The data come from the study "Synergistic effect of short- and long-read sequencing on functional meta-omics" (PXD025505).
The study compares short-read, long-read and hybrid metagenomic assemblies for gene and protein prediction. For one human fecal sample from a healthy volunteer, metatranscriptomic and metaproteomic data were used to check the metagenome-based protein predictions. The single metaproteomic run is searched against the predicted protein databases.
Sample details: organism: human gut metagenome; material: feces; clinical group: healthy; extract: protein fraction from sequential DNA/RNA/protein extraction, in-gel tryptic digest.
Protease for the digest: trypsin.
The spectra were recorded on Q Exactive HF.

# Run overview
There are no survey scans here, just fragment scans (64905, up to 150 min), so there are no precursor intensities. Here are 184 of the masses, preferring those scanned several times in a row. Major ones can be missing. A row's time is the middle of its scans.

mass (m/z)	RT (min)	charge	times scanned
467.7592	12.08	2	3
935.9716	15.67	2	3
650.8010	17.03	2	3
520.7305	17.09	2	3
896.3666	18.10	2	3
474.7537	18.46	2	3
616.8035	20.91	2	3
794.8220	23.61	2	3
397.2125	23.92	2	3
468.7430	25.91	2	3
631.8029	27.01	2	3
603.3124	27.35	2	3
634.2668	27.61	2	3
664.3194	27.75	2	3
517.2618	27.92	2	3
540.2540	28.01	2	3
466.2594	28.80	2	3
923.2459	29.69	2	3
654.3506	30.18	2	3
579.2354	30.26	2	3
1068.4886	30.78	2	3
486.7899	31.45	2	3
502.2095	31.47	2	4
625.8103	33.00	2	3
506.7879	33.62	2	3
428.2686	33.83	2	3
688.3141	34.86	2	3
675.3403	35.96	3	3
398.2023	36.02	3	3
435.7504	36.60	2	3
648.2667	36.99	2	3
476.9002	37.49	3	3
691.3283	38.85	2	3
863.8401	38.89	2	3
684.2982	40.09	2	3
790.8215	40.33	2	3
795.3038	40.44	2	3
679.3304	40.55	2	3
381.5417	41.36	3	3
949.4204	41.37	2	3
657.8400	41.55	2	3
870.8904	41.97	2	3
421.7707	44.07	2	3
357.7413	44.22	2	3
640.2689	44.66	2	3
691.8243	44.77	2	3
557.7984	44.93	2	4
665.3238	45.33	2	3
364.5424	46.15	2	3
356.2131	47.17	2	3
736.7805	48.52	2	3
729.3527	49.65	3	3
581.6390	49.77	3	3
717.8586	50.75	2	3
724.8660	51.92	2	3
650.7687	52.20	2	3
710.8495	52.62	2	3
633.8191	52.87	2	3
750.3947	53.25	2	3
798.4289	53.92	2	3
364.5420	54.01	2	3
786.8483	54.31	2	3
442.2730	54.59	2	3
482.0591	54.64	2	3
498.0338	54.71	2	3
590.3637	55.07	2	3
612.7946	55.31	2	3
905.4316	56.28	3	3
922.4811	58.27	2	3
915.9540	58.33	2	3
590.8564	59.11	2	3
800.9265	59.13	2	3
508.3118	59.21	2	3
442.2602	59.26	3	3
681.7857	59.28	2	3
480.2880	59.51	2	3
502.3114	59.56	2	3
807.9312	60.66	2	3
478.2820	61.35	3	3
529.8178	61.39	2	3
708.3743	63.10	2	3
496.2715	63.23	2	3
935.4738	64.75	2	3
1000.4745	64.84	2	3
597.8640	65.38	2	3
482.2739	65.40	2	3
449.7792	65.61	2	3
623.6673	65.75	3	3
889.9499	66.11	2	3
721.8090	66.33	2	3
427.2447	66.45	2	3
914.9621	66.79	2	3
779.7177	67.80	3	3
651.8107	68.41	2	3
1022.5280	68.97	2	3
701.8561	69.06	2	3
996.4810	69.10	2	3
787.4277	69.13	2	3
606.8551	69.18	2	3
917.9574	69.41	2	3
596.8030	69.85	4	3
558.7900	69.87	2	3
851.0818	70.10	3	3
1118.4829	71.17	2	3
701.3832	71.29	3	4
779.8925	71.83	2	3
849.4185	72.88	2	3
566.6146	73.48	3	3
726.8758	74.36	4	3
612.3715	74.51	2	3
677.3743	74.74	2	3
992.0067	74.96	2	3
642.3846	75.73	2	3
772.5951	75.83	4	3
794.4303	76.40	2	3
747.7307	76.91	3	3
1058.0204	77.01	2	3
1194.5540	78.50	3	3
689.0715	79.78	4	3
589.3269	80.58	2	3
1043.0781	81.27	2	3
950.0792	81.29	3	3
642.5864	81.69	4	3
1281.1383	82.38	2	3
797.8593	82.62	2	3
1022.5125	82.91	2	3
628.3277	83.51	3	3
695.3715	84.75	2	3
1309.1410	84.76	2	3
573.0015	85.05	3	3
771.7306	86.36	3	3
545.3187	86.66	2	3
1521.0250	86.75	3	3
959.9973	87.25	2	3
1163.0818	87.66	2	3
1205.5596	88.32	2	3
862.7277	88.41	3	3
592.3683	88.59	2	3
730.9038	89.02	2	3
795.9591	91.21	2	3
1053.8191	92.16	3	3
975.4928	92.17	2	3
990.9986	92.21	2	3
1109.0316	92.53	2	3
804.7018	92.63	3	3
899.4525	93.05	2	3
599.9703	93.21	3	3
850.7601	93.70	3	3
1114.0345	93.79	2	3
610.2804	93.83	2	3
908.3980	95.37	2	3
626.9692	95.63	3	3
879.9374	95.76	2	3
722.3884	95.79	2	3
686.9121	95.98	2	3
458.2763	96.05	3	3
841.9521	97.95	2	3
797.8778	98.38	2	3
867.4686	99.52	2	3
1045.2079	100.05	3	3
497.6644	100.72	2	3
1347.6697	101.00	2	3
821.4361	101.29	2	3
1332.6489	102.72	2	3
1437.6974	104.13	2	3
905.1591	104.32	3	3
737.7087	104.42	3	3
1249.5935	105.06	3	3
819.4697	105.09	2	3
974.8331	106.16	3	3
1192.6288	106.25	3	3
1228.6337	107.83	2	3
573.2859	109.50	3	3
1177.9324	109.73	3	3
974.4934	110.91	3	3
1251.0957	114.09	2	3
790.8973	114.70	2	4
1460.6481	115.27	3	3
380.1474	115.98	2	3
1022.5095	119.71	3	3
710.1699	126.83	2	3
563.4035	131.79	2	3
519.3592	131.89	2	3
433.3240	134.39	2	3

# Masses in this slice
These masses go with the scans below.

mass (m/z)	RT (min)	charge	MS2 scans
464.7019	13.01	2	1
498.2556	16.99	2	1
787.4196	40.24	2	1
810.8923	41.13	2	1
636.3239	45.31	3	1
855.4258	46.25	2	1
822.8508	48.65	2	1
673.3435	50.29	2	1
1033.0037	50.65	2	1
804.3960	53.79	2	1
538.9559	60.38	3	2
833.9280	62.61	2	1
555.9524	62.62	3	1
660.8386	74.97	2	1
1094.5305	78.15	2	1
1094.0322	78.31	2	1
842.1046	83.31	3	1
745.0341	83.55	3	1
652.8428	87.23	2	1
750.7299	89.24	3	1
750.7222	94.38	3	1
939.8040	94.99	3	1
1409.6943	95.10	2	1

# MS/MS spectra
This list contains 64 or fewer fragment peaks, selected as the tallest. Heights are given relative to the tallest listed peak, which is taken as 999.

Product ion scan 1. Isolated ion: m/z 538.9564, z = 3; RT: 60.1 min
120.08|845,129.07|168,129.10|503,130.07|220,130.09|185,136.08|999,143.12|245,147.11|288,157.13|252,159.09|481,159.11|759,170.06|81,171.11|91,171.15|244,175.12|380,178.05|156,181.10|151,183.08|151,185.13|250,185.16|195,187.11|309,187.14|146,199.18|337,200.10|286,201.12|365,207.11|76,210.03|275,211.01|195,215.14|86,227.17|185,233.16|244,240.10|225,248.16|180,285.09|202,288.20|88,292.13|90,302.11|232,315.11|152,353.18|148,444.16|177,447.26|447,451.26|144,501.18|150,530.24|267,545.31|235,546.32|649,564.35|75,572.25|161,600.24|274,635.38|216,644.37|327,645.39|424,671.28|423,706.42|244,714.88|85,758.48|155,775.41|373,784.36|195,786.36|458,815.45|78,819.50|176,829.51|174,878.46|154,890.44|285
Leading candidate: SVPGC[Carbamidomethyl]EGVALVVAQTK, probability 99%
Peak assignments: y(1) 147.11 | y(2) 248.16 | y(4) 447.26 | y(5) 546.32 | y(6) 645.39 | y(7) 758.48 | y(8) 829.51 | y(14)^2 714.88 | b(2) 187.11 | b(8) 786.36 | y(1)-H2O 129.10 | y(1)-NH3 130.09 | a(2) 159.11 | internal PGC[Carbamidomethyl] 315.11 | internal PGC[Carbamidomethyl]E 444.16 | internal PGC[Carbamidomethyl]EG 501.18

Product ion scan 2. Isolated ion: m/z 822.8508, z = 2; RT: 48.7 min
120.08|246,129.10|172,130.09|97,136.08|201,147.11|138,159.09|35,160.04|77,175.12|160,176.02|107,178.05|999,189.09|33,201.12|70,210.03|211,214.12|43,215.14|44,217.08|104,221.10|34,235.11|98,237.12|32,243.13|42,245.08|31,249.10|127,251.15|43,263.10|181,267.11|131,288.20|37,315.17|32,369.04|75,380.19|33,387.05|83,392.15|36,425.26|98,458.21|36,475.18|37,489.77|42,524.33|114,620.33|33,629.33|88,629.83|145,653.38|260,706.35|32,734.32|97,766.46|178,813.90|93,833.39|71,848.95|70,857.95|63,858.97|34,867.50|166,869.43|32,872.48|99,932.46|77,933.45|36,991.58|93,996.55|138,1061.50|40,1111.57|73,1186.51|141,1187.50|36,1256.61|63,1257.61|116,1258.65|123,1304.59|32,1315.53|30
Leading candidate: no confident match

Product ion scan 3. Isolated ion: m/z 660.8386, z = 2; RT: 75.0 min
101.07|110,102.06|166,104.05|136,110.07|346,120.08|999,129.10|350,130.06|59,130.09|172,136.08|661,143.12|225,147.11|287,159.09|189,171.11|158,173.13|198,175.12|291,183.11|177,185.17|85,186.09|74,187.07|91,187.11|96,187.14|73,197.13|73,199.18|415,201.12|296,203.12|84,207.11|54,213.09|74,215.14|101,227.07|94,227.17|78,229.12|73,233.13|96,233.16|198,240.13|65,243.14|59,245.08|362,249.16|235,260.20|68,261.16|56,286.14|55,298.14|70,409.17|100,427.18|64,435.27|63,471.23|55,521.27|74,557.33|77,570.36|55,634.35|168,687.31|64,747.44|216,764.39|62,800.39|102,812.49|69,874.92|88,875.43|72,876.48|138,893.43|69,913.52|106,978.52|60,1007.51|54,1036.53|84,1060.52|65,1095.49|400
Leading candidate: EDVTEIIM[Oxidation]NIK, probability 50%; alternatively EDVTEIIM[Oxidation]NLK, probability 50%
The sequence fits with Ile and with Leu.
Peak assignments for the first candidate: y(1) 147.11 | y(2) 260.20 | y(4) 521.27 | y(5) 634.35 | y(6) 747.44 | y(7) 876.48 | b(2) 245.08 | b(6) 687.31 | y(1)-H2O 129.10 | y(1)-NH3 130.09 | b(2)-H2O 227.07 | b(4)-H2O 427.18 | a(1) 102.06 | immonium M 104.05

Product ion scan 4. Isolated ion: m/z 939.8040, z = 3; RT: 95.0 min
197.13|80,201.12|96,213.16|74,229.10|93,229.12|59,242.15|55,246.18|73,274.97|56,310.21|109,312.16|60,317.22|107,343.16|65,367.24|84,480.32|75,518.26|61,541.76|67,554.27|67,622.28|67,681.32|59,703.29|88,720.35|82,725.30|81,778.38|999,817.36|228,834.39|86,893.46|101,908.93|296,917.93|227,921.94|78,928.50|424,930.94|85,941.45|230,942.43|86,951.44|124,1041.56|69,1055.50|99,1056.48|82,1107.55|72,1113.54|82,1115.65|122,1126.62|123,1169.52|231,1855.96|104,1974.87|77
Leading candidate: GIPVIYYGEEVGLSGLNNYPYQTNR via the M+1 peak, probability 90%
Peak assignments: y(4) 518.26 | y(5) 681.32 | y(6) 778.38 | y(7) 941.45 | y(8) 1055.50 | y(9) 1169.52 | b(4) 367.24 | b(5) 480.32 | internal IPV 310.21

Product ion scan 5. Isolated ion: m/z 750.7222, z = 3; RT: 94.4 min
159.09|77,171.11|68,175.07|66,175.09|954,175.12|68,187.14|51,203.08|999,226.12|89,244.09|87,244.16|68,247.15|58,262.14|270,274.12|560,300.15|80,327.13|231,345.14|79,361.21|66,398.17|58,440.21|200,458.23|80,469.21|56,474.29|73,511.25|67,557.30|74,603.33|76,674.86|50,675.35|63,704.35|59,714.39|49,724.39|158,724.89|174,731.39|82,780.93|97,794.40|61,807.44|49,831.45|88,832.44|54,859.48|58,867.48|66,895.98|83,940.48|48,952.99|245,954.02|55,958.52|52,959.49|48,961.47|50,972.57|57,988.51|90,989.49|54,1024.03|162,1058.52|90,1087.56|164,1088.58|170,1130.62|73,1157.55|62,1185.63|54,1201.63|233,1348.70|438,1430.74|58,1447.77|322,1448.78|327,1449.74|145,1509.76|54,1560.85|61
Leading candidate: AMAAN[Deamidated]GATIVFNDIKQELVDK via the M+1 peak, probability 90%
Peak assignments: y(2) 262.14 | y(3) 361.21 | y(4) 474.29 | y(5) 603.33 | y(6) 731.39 | y(7) 859.48 | y(8) 972.57 | y(10) 1201.63 | y(11) 1348.70 | y(11)^2 674.86 | y(12) 1447.77 | y(12)^2 724.39 | y(13) 1560.85 | y(13)^2 780.93 | y(14)^2 831.45 | y(17)^2 952.99 | y(18)^2 988.51 | y(19)^2 1024.03 | b(2) 203.08 | b(3) 274.12 | y(12)-NH3 1430.74 | a(2) 175.09 | internal AN[Deamidated]G 244.09 | internal N[Deamidated]GAT 345.14 | y(11)^2 isotope 675.35 | y(12)^2 isotope 724.89 | y(12) isotope 1448.78

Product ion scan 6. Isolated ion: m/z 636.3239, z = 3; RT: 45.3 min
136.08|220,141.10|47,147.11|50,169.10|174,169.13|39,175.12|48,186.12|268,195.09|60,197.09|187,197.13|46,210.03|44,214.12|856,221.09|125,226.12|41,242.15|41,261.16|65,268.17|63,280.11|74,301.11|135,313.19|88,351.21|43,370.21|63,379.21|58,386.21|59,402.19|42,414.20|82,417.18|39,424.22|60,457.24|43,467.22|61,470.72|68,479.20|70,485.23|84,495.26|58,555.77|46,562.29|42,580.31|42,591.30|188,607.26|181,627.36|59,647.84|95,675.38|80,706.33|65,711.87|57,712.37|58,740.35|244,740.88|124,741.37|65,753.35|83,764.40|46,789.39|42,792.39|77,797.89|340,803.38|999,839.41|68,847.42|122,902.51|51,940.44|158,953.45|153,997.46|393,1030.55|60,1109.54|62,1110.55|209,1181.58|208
Leading candidate: VNVN[Deamidated]GGAIALGHPVGASGC[Carbamidomethyl]R, probability 75%; alternatively other, probability 25%
Peak assignments: y(1) 175.12 | y(4) 479.20 | y(6) 607.26 | y(7) 706.33 | y(8) 803.38 | y(8)^2 402.19 | y(9) 940.44 | y(9)^2 470.72 | y(10) 997.46 | y(11) 1110.55 | y(11)^2 555.77 | y(12) 1181.58 | y(12)^2 591.30 | y(13)^2 647.84 | y(15)^2 711.87 | y(17)^2 797.89 | y(18)^2 847.42 | b(2) 214.12 | b(3) 313.19 | b(5) 485.23 | b(2)-NH3 197.09 | b(5)-H2O 467.22 | a(2) 186.12 | a(5) 457.24 | internal PV-CO 169.13 | internal GH 195.09 | internal PV 197.13 | internal GAI 242.15 | internal N[Deamidated]GGA 301.11 | internal ALGH 379.21 | y(15)^2 isotope 712.37

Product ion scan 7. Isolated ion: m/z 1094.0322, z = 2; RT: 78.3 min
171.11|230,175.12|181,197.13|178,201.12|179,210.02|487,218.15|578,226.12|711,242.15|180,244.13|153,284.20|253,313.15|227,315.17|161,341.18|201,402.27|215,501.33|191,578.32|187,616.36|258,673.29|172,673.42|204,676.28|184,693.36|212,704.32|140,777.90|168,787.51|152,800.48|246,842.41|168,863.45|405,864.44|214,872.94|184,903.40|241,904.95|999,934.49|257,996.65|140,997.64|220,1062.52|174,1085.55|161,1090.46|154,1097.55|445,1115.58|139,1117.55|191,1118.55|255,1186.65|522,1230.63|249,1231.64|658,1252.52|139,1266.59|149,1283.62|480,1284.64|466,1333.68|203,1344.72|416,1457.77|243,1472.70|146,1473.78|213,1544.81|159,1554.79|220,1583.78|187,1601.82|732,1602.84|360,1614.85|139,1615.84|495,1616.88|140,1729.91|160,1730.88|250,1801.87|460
Leading candidate: AYGSPQSYM[Oxidation]GSEIAIDVLAAK, probability 90%
Peak assignments: y(2) 218.15 | y(4) 402.27 | y(5) 501.33 | y(6) 616.36 | y(8) 800.48 | y(12) 1186.65 | y(13) 1333.68 | y(15) 1583.78 | y(17)^2 904.95 | y(2)-NH3 201.12 | b(7)-H2O 673.29 | internal SPQ 313.15

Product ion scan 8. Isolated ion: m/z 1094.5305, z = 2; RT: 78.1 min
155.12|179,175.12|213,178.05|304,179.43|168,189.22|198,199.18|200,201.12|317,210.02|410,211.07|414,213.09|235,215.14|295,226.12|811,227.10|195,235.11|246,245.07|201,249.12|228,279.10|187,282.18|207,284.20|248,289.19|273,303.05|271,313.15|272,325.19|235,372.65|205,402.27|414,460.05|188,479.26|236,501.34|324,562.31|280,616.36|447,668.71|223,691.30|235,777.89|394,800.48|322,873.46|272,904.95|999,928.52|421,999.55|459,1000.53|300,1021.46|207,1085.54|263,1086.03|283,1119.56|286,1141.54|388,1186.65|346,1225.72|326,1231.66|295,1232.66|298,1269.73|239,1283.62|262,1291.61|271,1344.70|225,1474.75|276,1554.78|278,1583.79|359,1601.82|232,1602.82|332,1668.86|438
Leading candidate: AYGSPQSYM[Oxidation]GSEIAIDVLAAK via the M+1 peak, probability 99%
Peak assignments: y(3) 289.19 | y(4) 402.27 | y(5) 501.34 | y(6) 616.36 | y(8) 800.48 | y(12) 1186.65 | y(15) 1583.79 | y(17)^2 904.95 | b(2) 235.11 | b(7) 691.30 | y(2)-NH3 201.12 | internal VLA 284.20 | internal SPQ 313.15

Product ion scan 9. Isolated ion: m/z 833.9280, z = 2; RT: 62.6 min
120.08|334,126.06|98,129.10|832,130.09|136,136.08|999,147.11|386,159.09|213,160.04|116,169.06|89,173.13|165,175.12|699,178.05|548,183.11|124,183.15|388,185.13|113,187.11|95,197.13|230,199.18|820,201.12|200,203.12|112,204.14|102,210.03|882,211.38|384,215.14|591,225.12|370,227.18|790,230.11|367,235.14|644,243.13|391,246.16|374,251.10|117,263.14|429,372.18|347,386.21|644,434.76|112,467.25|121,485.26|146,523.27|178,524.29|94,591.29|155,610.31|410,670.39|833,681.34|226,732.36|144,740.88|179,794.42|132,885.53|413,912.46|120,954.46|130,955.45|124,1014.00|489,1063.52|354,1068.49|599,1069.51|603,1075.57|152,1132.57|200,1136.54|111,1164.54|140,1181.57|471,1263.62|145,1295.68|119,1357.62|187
Leading candidate: ELELLNC[Carbamidomethyl]LASHPNR via the M+1 peak, probability 99%
Peak assignments: y(1) 175.12 | y(3) 386.21 | y(4) 523.27 | y(5) 610.31 | y(6) 681.34 | y(7) 794.42 | y(8) 954.46 | y(9) 1068.49 | y(10) 1181.57 | y(10)^2 591.29 | b(2) 243.13 | b(3) 372.18 | b(4) 485.26 | y(10)-NH3 1164.54 | b(2)-H2O 225.12 | b(4)-H2O 467.25 | b(11)-NH3 1263.62 | a(2) 215.14

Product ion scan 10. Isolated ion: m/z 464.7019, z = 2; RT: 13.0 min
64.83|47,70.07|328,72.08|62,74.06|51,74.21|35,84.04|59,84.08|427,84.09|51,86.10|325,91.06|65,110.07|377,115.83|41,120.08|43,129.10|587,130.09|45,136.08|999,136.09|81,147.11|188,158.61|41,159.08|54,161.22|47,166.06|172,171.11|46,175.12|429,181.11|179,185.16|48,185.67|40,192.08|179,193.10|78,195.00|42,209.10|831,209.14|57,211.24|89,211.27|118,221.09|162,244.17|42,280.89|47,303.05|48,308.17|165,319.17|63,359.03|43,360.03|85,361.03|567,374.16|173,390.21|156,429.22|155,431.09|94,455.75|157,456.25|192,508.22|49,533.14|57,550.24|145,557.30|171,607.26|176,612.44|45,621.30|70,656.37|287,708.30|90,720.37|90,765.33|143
Leading candidate: YGTGC[Carbamidomethyl]AGSR, probability 99%
Peak assignments: y(1) 175.12 | y(3) 319.17 | y(4) 390.21 | y(5) 550.24 | y(6) 607.26 | y(7) 708.30 | y(8) 765.33 | b(2) 221.09 | y(8)-H2O^2 374.16 | a(2) 193.10 | immonium T 74.06 | immonium Y 136.08

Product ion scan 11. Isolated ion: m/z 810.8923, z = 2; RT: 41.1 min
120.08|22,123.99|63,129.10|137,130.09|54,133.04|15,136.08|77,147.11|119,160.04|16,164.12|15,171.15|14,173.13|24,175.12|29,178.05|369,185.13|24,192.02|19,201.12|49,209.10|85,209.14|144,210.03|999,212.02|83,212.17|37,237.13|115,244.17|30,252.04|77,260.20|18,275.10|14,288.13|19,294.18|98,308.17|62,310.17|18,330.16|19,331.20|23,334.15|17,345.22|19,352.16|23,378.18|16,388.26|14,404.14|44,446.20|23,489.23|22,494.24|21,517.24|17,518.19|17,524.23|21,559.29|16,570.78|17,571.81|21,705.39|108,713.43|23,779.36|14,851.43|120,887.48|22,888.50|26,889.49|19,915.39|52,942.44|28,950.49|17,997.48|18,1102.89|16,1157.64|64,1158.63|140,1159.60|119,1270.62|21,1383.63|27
Leading candidate: HVDAAEYEPGYQLK via the M+1 peak, probability 99%
Peak assignments: y(1) 147.11 | y(2) 260.20 | y(3) 388.26 | y(6) 705.39 | y(8) 997.48 | y(12) 1383.63 | b(2) 237.13 | b(3) 352.16 | b(5) 494.24 | b(8) 915.39 | y(1)-H2O 129.10 | y(1)-NH3 130.09 | b(3)-H2O 334.15 | a(2) 209.14 | internal PGYQ 446.20 | immonium Y 136.08

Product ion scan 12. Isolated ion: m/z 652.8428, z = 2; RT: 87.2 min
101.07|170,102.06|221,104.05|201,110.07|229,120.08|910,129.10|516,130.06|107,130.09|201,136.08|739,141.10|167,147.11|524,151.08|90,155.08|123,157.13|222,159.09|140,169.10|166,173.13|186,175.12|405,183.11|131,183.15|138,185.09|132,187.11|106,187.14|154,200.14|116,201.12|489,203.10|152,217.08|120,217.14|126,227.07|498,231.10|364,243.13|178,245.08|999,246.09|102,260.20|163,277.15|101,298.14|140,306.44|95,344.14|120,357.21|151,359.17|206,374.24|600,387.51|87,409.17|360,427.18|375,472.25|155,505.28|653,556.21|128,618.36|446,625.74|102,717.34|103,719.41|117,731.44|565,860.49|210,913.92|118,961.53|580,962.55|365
Leading candidate: EDVTEIIMNIK, probability 50%; alternatively EDVTEIIMNLK, probability 50%
The sequence fits with Ile and with Leu.
Peak assignments for the first candidate: y(1) 147.11 | y(2) 260.20 | y(3) 374.24 | y(4) 505.28 | y(5) 618.36 | y(6) 731.44 | y(7) 860.49 | y(8) 961.53 | b(2) 245.08 | b(3) 344.14 | y(1)-H2O 129.10 | y(1)-NH3 130.09 | y(3)-NH3 357.21 | b(2)-H2O 227.07 | b(4)-H2O 427.18 | b(5)-H2O 556.21 | a(1) 102.06 | a(2) 217.08 | internal VT-CO 173.13 | internal VT-H2O 183.11 | internal VT 201.12 | internal TE-CO 203.10 | internal TE 231.10 | internal EI 243.13 | internal IMN 359.17 | internal IIMN 472.25 | immonium M 104.05

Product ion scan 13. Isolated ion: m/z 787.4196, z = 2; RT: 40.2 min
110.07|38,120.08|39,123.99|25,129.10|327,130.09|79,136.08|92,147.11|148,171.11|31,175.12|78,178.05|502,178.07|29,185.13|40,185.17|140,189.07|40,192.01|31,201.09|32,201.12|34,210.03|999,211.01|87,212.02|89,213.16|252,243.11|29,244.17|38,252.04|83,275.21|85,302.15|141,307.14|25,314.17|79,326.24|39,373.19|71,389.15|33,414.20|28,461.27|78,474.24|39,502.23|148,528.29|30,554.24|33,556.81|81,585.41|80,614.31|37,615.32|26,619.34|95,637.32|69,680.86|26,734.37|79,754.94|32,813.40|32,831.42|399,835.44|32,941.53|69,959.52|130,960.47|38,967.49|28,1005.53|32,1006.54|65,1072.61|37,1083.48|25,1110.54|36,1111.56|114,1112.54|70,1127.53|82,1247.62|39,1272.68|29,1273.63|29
Leading candidate: GMIAEIKPN[Deamidated]GTNTVK, probability 99%
Peak assignments: y(1) 147.11 | y(4) 461.27 | y(6) 619.34 | y(7) 734.37 | y(8) 831.42 | y(9) 959.52 | y(10) 1072.61 | y(12) 1272.68 | b(2) 189.07 | b(3) 302.15 | b(4) 373.19 | b(5) 502.23 | b(6) 615.32 | b(12)^2 614.31 | y(1)-H2O 129.10 | y(1)-NH3 130.09 | y(8)-H2O 813.40 | y(10)-NH3^2 528.29 | a(5) 474.24 | internal IAE 314.17

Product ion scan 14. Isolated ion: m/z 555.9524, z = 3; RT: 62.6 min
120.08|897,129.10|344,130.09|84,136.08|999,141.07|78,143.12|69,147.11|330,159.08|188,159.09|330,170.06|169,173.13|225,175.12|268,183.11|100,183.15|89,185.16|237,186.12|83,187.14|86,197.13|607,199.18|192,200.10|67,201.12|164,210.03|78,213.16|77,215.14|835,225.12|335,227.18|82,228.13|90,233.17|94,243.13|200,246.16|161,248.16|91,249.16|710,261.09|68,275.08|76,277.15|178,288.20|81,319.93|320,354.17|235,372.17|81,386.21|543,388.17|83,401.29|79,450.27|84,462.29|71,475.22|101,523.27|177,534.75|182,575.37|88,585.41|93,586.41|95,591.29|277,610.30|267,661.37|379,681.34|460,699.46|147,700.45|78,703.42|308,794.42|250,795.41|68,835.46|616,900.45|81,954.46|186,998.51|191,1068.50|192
Leading candidate: ELELLNC[Carbamidomethyl]LASHPNR, probability 99%
Peak assignments: y(1) 175.12 | y(3) 386.21 | y(4) 523.27 | y(5) 610.30 | y(6) 681.34 | y(7) 794.42 | y(8) 954.46 | y(9) 1068.50 | y(9)^2 534.75 | y(10)^2 591.29 | b(2) 243.13 | b(3) 372.17 | b(2)-H2O 225.12 | b(3)-H2O 354.17 | a(2) 215.14 | internal LNC[Carbamidomethyl] 388.17

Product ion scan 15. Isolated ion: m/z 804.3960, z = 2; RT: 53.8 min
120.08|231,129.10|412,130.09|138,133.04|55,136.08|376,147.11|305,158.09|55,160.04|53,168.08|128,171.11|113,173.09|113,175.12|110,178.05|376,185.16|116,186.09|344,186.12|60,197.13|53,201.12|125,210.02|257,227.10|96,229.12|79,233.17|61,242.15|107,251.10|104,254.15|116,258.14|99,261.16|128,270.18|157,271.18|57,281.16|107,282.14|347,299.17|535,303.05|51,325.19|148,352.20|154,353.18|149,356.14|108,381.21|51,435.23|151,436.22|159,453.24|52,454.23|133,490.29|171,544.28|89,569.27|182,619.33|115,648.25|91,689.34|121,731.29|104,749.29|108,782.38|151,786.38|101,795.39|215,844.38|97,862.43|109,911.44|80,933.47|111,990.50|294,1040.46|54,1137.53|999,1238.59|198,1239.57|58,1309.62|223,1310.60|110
Leading candidate: QGLATPEEYETLEK, probability 99%
Peak assignments: y(1) 147.11 | y(4) 490.29 | y(5) 619.33 | y(6) 782.38 | y(7) 911.44 | y(9) 1137.53 | y(9)^2 569.27 | y(10) 1238.59 | y(11) 1309.62 | b(2) 186.09 | b(3) 299.17 | y(1)-H2O 129.10 | y(1)-NH3 130.09 | y(2)-H2O 258.14 | b(2)-H2O 168.08 | b(3)-H2O 281.16 | b(3)-NH3 282.14 | b(4)-H2O 352.20 | b(4)-NH3 353.18 | b(5)-H2O 453.24 | b(5)-NH3 454.23 | a(2) 158.09 | a(3) 271.18 | precursor-H2O^2 795.39 | internal GL 171.11 | internal AT 173.09 | internal PE 227.10 | internal GLA 242.15 | internal PEE 356.14 | internal PEEYE 648.25 | immonium Y 136.08

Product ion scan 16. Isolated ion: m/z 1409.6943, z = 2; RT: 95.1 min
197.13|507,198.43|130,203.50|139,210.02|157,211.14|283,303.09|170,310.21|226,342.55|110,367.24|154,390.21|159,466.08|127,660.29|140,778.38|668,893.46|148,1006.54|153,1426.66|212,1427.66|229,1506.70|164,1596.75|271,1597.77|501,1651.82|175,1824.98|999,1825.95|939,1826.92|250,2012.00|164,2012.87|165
Leading candidate: GIPVIYYGEEVGLSGLNN[Deamidated]YPYQTNR via the M+1 peak, probability 30%; alternatively GIPVIYYGEEVGLSGLN[Deamidated]NYPYQTNR via the M+1 peak, probability 25%; alternatively GIPVIYYGEEVGLSGLNNYPYQTNR via the M+2 peak, probability 5%; alternatively other, probability 40%
Deamidation and a 13C precursor both add about 1 Da.
Peak assignments for the first candidate: y(3) 390.21 | y(6) 778.38 | y(12) 1427.66 | y(14) 1597.77 | b(4) 367.24

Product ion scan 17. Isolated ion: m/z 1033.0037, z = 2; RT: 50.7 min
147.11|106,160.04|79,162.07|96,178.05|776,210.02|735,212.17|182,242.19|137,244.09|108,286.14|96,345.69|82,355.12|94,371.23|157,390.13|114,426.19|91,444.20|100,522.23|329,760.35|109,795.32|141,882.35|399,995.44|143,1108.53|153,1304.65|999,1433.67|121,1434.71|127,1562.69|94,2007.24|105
Leading candidate: IKEMEEPVLLSGTDGC[Carbamidomethyl]GTK via the M+1 peak, probability 99%
Peak assignments: y(1) 147.11 | y(5) 522.23 | y(8) 795.32 | y(9) 882.35 | y(10) 995.44 | y(11) 1108.53 | y(13) 1304.65 | y(14) 1433.67 | b(2) 242.19 | b(3) 371.23 | b(6) 760.35 | internal EME 390.13

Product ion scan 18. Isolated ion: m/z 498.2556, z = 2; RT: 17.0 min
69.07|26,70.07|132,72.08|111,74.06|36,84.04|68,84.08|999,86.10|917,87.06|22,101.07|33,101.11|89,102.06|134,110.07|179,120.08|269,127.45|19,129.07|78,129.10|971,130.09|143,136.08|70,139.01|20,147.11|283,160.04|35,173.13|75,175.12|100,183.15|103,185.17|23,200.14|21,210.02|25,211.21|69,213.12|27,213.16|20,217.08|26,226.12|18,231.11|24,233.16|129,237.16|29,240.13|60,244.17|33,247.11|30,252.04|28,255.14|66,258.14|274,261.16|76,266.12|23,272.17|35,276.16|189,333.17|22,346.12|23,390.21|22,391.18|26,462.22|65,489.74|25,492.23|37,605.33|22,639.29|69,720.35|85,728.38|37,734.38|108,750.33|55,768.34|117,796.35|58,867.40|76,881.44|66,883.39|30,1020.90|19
Leading candidate: KVEFTDEK, probability 99%
Peak assignments: y(1) 147.11 | y(2) 276.16 | y(3) 391.18 | y(4) 492.23 | y(5) 639.29 | y(6) 768.34 | y(7) 867.40 | b(5) 605.33 | b(6) 720.35 | y(1)-H2O 129.10 | y(1)-NH3 130.09 | y(2)-H2O 258.14 | y(6)-H2O 750.33 | a(1) 101.11 | precursor-NH3^2 489.74 | internal TDE 346.12 | immonium V 72.08 | immonium T 74.06 | immonium E-H2O 84.04 | immonium K-NH3 84.08 | immonium E 102.06 | immonium F 120.08

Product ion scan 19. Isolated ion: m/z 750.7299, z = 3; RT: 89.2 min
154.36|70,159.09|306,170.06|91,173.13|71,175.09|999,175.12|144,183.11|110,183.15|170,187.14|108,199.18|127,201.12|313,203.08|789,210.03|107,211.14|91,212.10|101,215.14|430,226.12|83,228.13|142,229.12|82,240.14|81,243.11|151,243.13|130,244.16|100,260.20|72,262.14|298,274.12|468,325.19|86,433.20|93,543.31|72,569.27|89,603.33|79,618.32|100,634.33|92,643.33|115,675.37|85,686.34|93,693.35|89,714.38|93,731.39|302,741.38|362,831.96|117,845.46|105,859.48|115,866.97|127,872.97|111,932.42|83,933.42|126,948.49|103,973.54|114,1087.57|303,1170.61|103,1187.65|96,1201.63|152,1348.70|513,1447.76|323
Leading candidate: AMAANGATIVFNDIKQELVDK via the M+2 peak, probability 90%; alternatively AMAAN[Deamidated]GATIVFNDIKQELVDK via the M+1 peak, probability 10%
Deamidation and a 13C precursor both add about 1 Da.
Peak assignments for the first candidate: y(2) 262.14 | y(5) 603.33 | y(6) 731.39 | y(7) 859.48 | y(9) 1087.57 | y(10) 1201.63 | y(11) 1348.70 | y(12) 1447.76 | y(15)^2 866.97 | b(2) 203.08 | b(3) 274.12 | y(6)-NH3 714.38 | a(2) 175.09 | internal TI-CO 187.14 | internal TI 215.14 | internal ANG 243.11 | internal EL 243.13

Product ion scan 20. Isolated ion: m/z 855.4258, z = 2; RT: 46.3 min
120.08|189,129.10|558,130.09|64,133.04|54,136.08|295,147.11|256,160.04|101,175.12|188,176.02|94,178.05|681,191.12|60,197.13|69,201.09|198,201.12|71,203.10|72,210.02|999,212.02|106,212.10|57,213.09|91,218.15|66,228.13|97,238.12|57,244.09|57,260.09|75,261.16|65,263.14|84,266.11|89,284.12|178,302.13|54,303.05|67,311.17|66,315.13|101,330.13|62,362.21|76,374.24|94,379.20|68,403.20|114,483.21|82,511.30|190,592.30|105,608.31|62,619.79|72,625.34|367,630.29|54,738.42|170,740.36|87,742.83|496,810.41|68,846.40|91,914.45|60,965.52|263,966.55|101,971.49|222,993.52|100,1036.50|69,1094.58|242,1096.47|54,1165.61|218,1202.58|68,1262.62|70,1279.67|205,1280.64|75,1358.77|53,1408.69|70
Leading candidate: ETAENAENLLNHNLK, probability 99%
Peak assignments: y(1) 147.11 | y(3) 374.24 | y(4) 511.30 | y(5) 625.34 | y(6) 738.42 | y(9) 1094.58 | y(10) 1165.61 | y(11) 1279.67 | y(12) 1408.69 | b(3) 302.13 | y(1)-H2O 129.10 | y(1)-NH3 130.09 | y(5)-NH3 608.31 | y(11)-NH3 1262.62 | b(2)-H2O 213.09 | b(3)-H2O 284.12 | a(2) 203.10 | precursor-H2O^2 846.40 | internal AEN 315.13

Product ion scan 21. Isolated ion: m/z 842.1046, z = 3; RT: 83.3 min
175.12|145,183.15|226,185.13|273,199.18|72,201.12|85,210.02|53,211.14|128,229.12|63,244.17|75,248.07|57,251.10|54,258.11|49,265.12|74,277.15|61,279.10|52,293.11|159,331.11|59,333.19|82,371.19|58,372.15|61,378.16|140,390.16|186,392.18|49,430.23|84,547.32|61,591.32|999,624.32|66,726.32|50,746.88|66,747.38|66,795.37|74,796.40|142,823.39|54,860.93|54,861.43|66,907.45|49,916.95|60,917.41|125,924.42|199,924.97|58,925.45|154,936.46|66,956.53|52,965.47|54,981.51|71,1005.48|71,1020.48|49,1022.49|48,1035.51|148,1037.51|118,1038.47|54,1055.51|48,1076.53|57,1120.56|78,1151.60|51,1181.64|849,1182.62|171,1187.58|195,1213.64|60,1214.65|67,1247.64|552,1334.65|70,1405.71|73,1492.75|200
Leading candidate: LAVDYLQEVSGTETLNKDTLWK via the M+1 peak, probability 90%
Peak assignments: y(2) 333.19 | y(4) 547.32 | y(10) 1247.64 | y(10)^2 624.32 | y(12) 1405.71 | y(13) 1492.75 | y(13)^2 746.88 | y(14)^2 796.40 | y(15)^2 860.93 | y(16)^2 924.97 | y(17)^2 981.51 | y(19)^2 1120.56 | b(2) 185.13 | y(13)^2 isotope 747.38 | y(15)^2 isotope 861.43

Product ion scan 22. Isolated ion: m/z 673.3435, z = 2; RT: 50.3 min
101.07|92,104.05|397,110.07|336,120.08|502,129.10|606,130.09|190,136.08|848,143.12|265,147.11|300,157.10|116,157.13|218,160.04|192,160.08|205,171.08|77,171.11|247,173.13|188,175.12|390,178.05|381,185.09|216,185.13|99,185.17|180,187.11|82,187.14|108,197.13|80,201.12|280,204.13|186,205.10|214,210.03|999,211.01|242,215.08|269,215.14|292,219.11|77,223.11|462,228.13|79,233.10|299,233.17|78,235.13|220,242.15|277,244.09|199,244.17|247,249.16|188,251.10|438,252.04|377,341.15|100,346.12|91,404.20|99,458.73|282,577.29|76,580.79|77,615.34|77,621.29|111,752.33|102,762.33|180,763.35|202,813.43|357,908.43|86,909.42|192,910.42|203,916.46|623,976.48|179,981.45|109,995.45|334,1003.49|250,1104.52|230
Leading candidate: GAITSPDQMLQGK, probability 90%
Peak assignments: y(1) 147.11 | y(2) 204.13 | y(8) 916.46 | y(8)^2 458.73 | y(9) 1003.49 | y(10) 1104.52 | b(3) 242.15 | y(1)-H2O 129.10 | y(1)-NH3 130.09 | y(2)-NH3 187.11 | a(2) 101.07 | immonium M 104.05

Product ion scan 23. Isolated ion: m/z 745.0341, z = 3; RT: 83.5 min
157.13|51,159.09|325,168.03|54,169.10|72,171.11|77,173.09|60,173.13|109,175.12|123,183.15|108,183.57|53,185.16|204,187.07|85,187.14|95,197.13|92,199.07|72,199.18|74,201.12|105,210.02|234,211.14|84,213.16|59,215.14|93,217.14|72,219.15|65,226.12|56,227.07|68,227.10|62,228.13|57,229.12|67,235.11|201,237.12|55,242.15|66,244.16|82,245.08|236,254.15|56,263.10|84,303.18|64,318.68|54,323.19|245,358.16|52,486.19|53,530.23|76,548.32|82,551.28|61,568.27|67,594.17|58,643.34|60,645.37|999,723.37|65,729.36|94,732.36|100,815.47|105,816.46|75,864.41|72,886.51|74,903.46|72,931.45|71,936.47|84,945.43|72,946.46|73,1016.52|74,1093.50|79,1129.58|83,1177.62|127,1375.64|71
Leading candidate: EDLEGMEHLGYAAGLPPYLR via the M+2 peak, probability 90%
Peak assignments: y(1) 175.12 | y(4) 548.32 | y(5) 645.37 | y(5)^2 323.19 | y(7) 815.47 | y(8) 886.51 | b(2) 245.08 | b(3) 358.16 | b(2)-H2O 227.07 | internal AGL 242.15

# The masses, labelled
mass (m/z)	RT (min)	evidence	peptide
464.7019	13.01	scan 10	YGTGC[Carbamidomethyl]AGSR
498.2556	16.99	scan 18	KVEFTDEK
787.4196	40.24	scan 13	GMIAEIKPN[Deamidated]GTNTVK
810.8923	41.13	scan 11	HVDAAEYEPGYQLK via the M+1 peak
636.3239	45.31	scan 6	VNVN[Deamidated]GGAIALGHPVGASGC[Carbamidomethyl]R (uncertain)
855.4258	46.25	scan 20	ETAENAENLLNHNLK
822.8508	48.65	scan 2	unknown
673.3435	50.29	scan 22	GAITSPDQMLQGK
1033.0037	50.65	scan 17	IKEMEEPVLLSGTDGC[Carbamidomethyl]GTK via the M+1 peak
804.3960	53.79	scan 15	QGLATPEEYETLEK
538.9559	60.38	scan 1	SVPGC[Carbamidomethyl]EGVALVVAQTK
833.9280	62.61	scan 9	ELELLNC[Carbamidomethyl]LASHPNR via the M+1 peak
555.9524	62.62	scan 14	ELELLNC[Carbamidomethyl]LASHPNR
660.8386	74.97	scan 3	EDVTEIIM[Oxidation]NIK (I or L uncertain)
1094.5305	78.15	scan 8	AYGSPQSYM[Oxidation]GSEIAIDVLAAK via the M+1 peak
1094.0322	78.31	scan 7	AYGSPQSYM[Oxidation]GSEIAIDVLAAK
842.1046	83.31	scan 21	LAVDYLQEVSGTETLNKDTLWK via the M+1 peak
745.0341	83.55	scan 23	EDLEGMEHLGYAAGLPPYLR via the M+2 peak
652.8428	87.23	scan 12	EDVTEIIMNIK (I or L uncertain)
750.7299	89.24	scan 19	AMAANGATIVFNDIKQELVDK via the M+2 peak
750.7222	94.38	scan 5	AMAAN[Deamidated]GATIVFNDIKQELVDK via the M+1 peak
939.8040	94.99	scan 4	GIPVIYYGEEVGLSGLNNYPYQTNR via the M+1 peak
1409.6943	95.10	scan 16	GIPVIYYGEEVGLSGLNN[Deamidated]YPYQTNR via the M+1 peak (only a guess)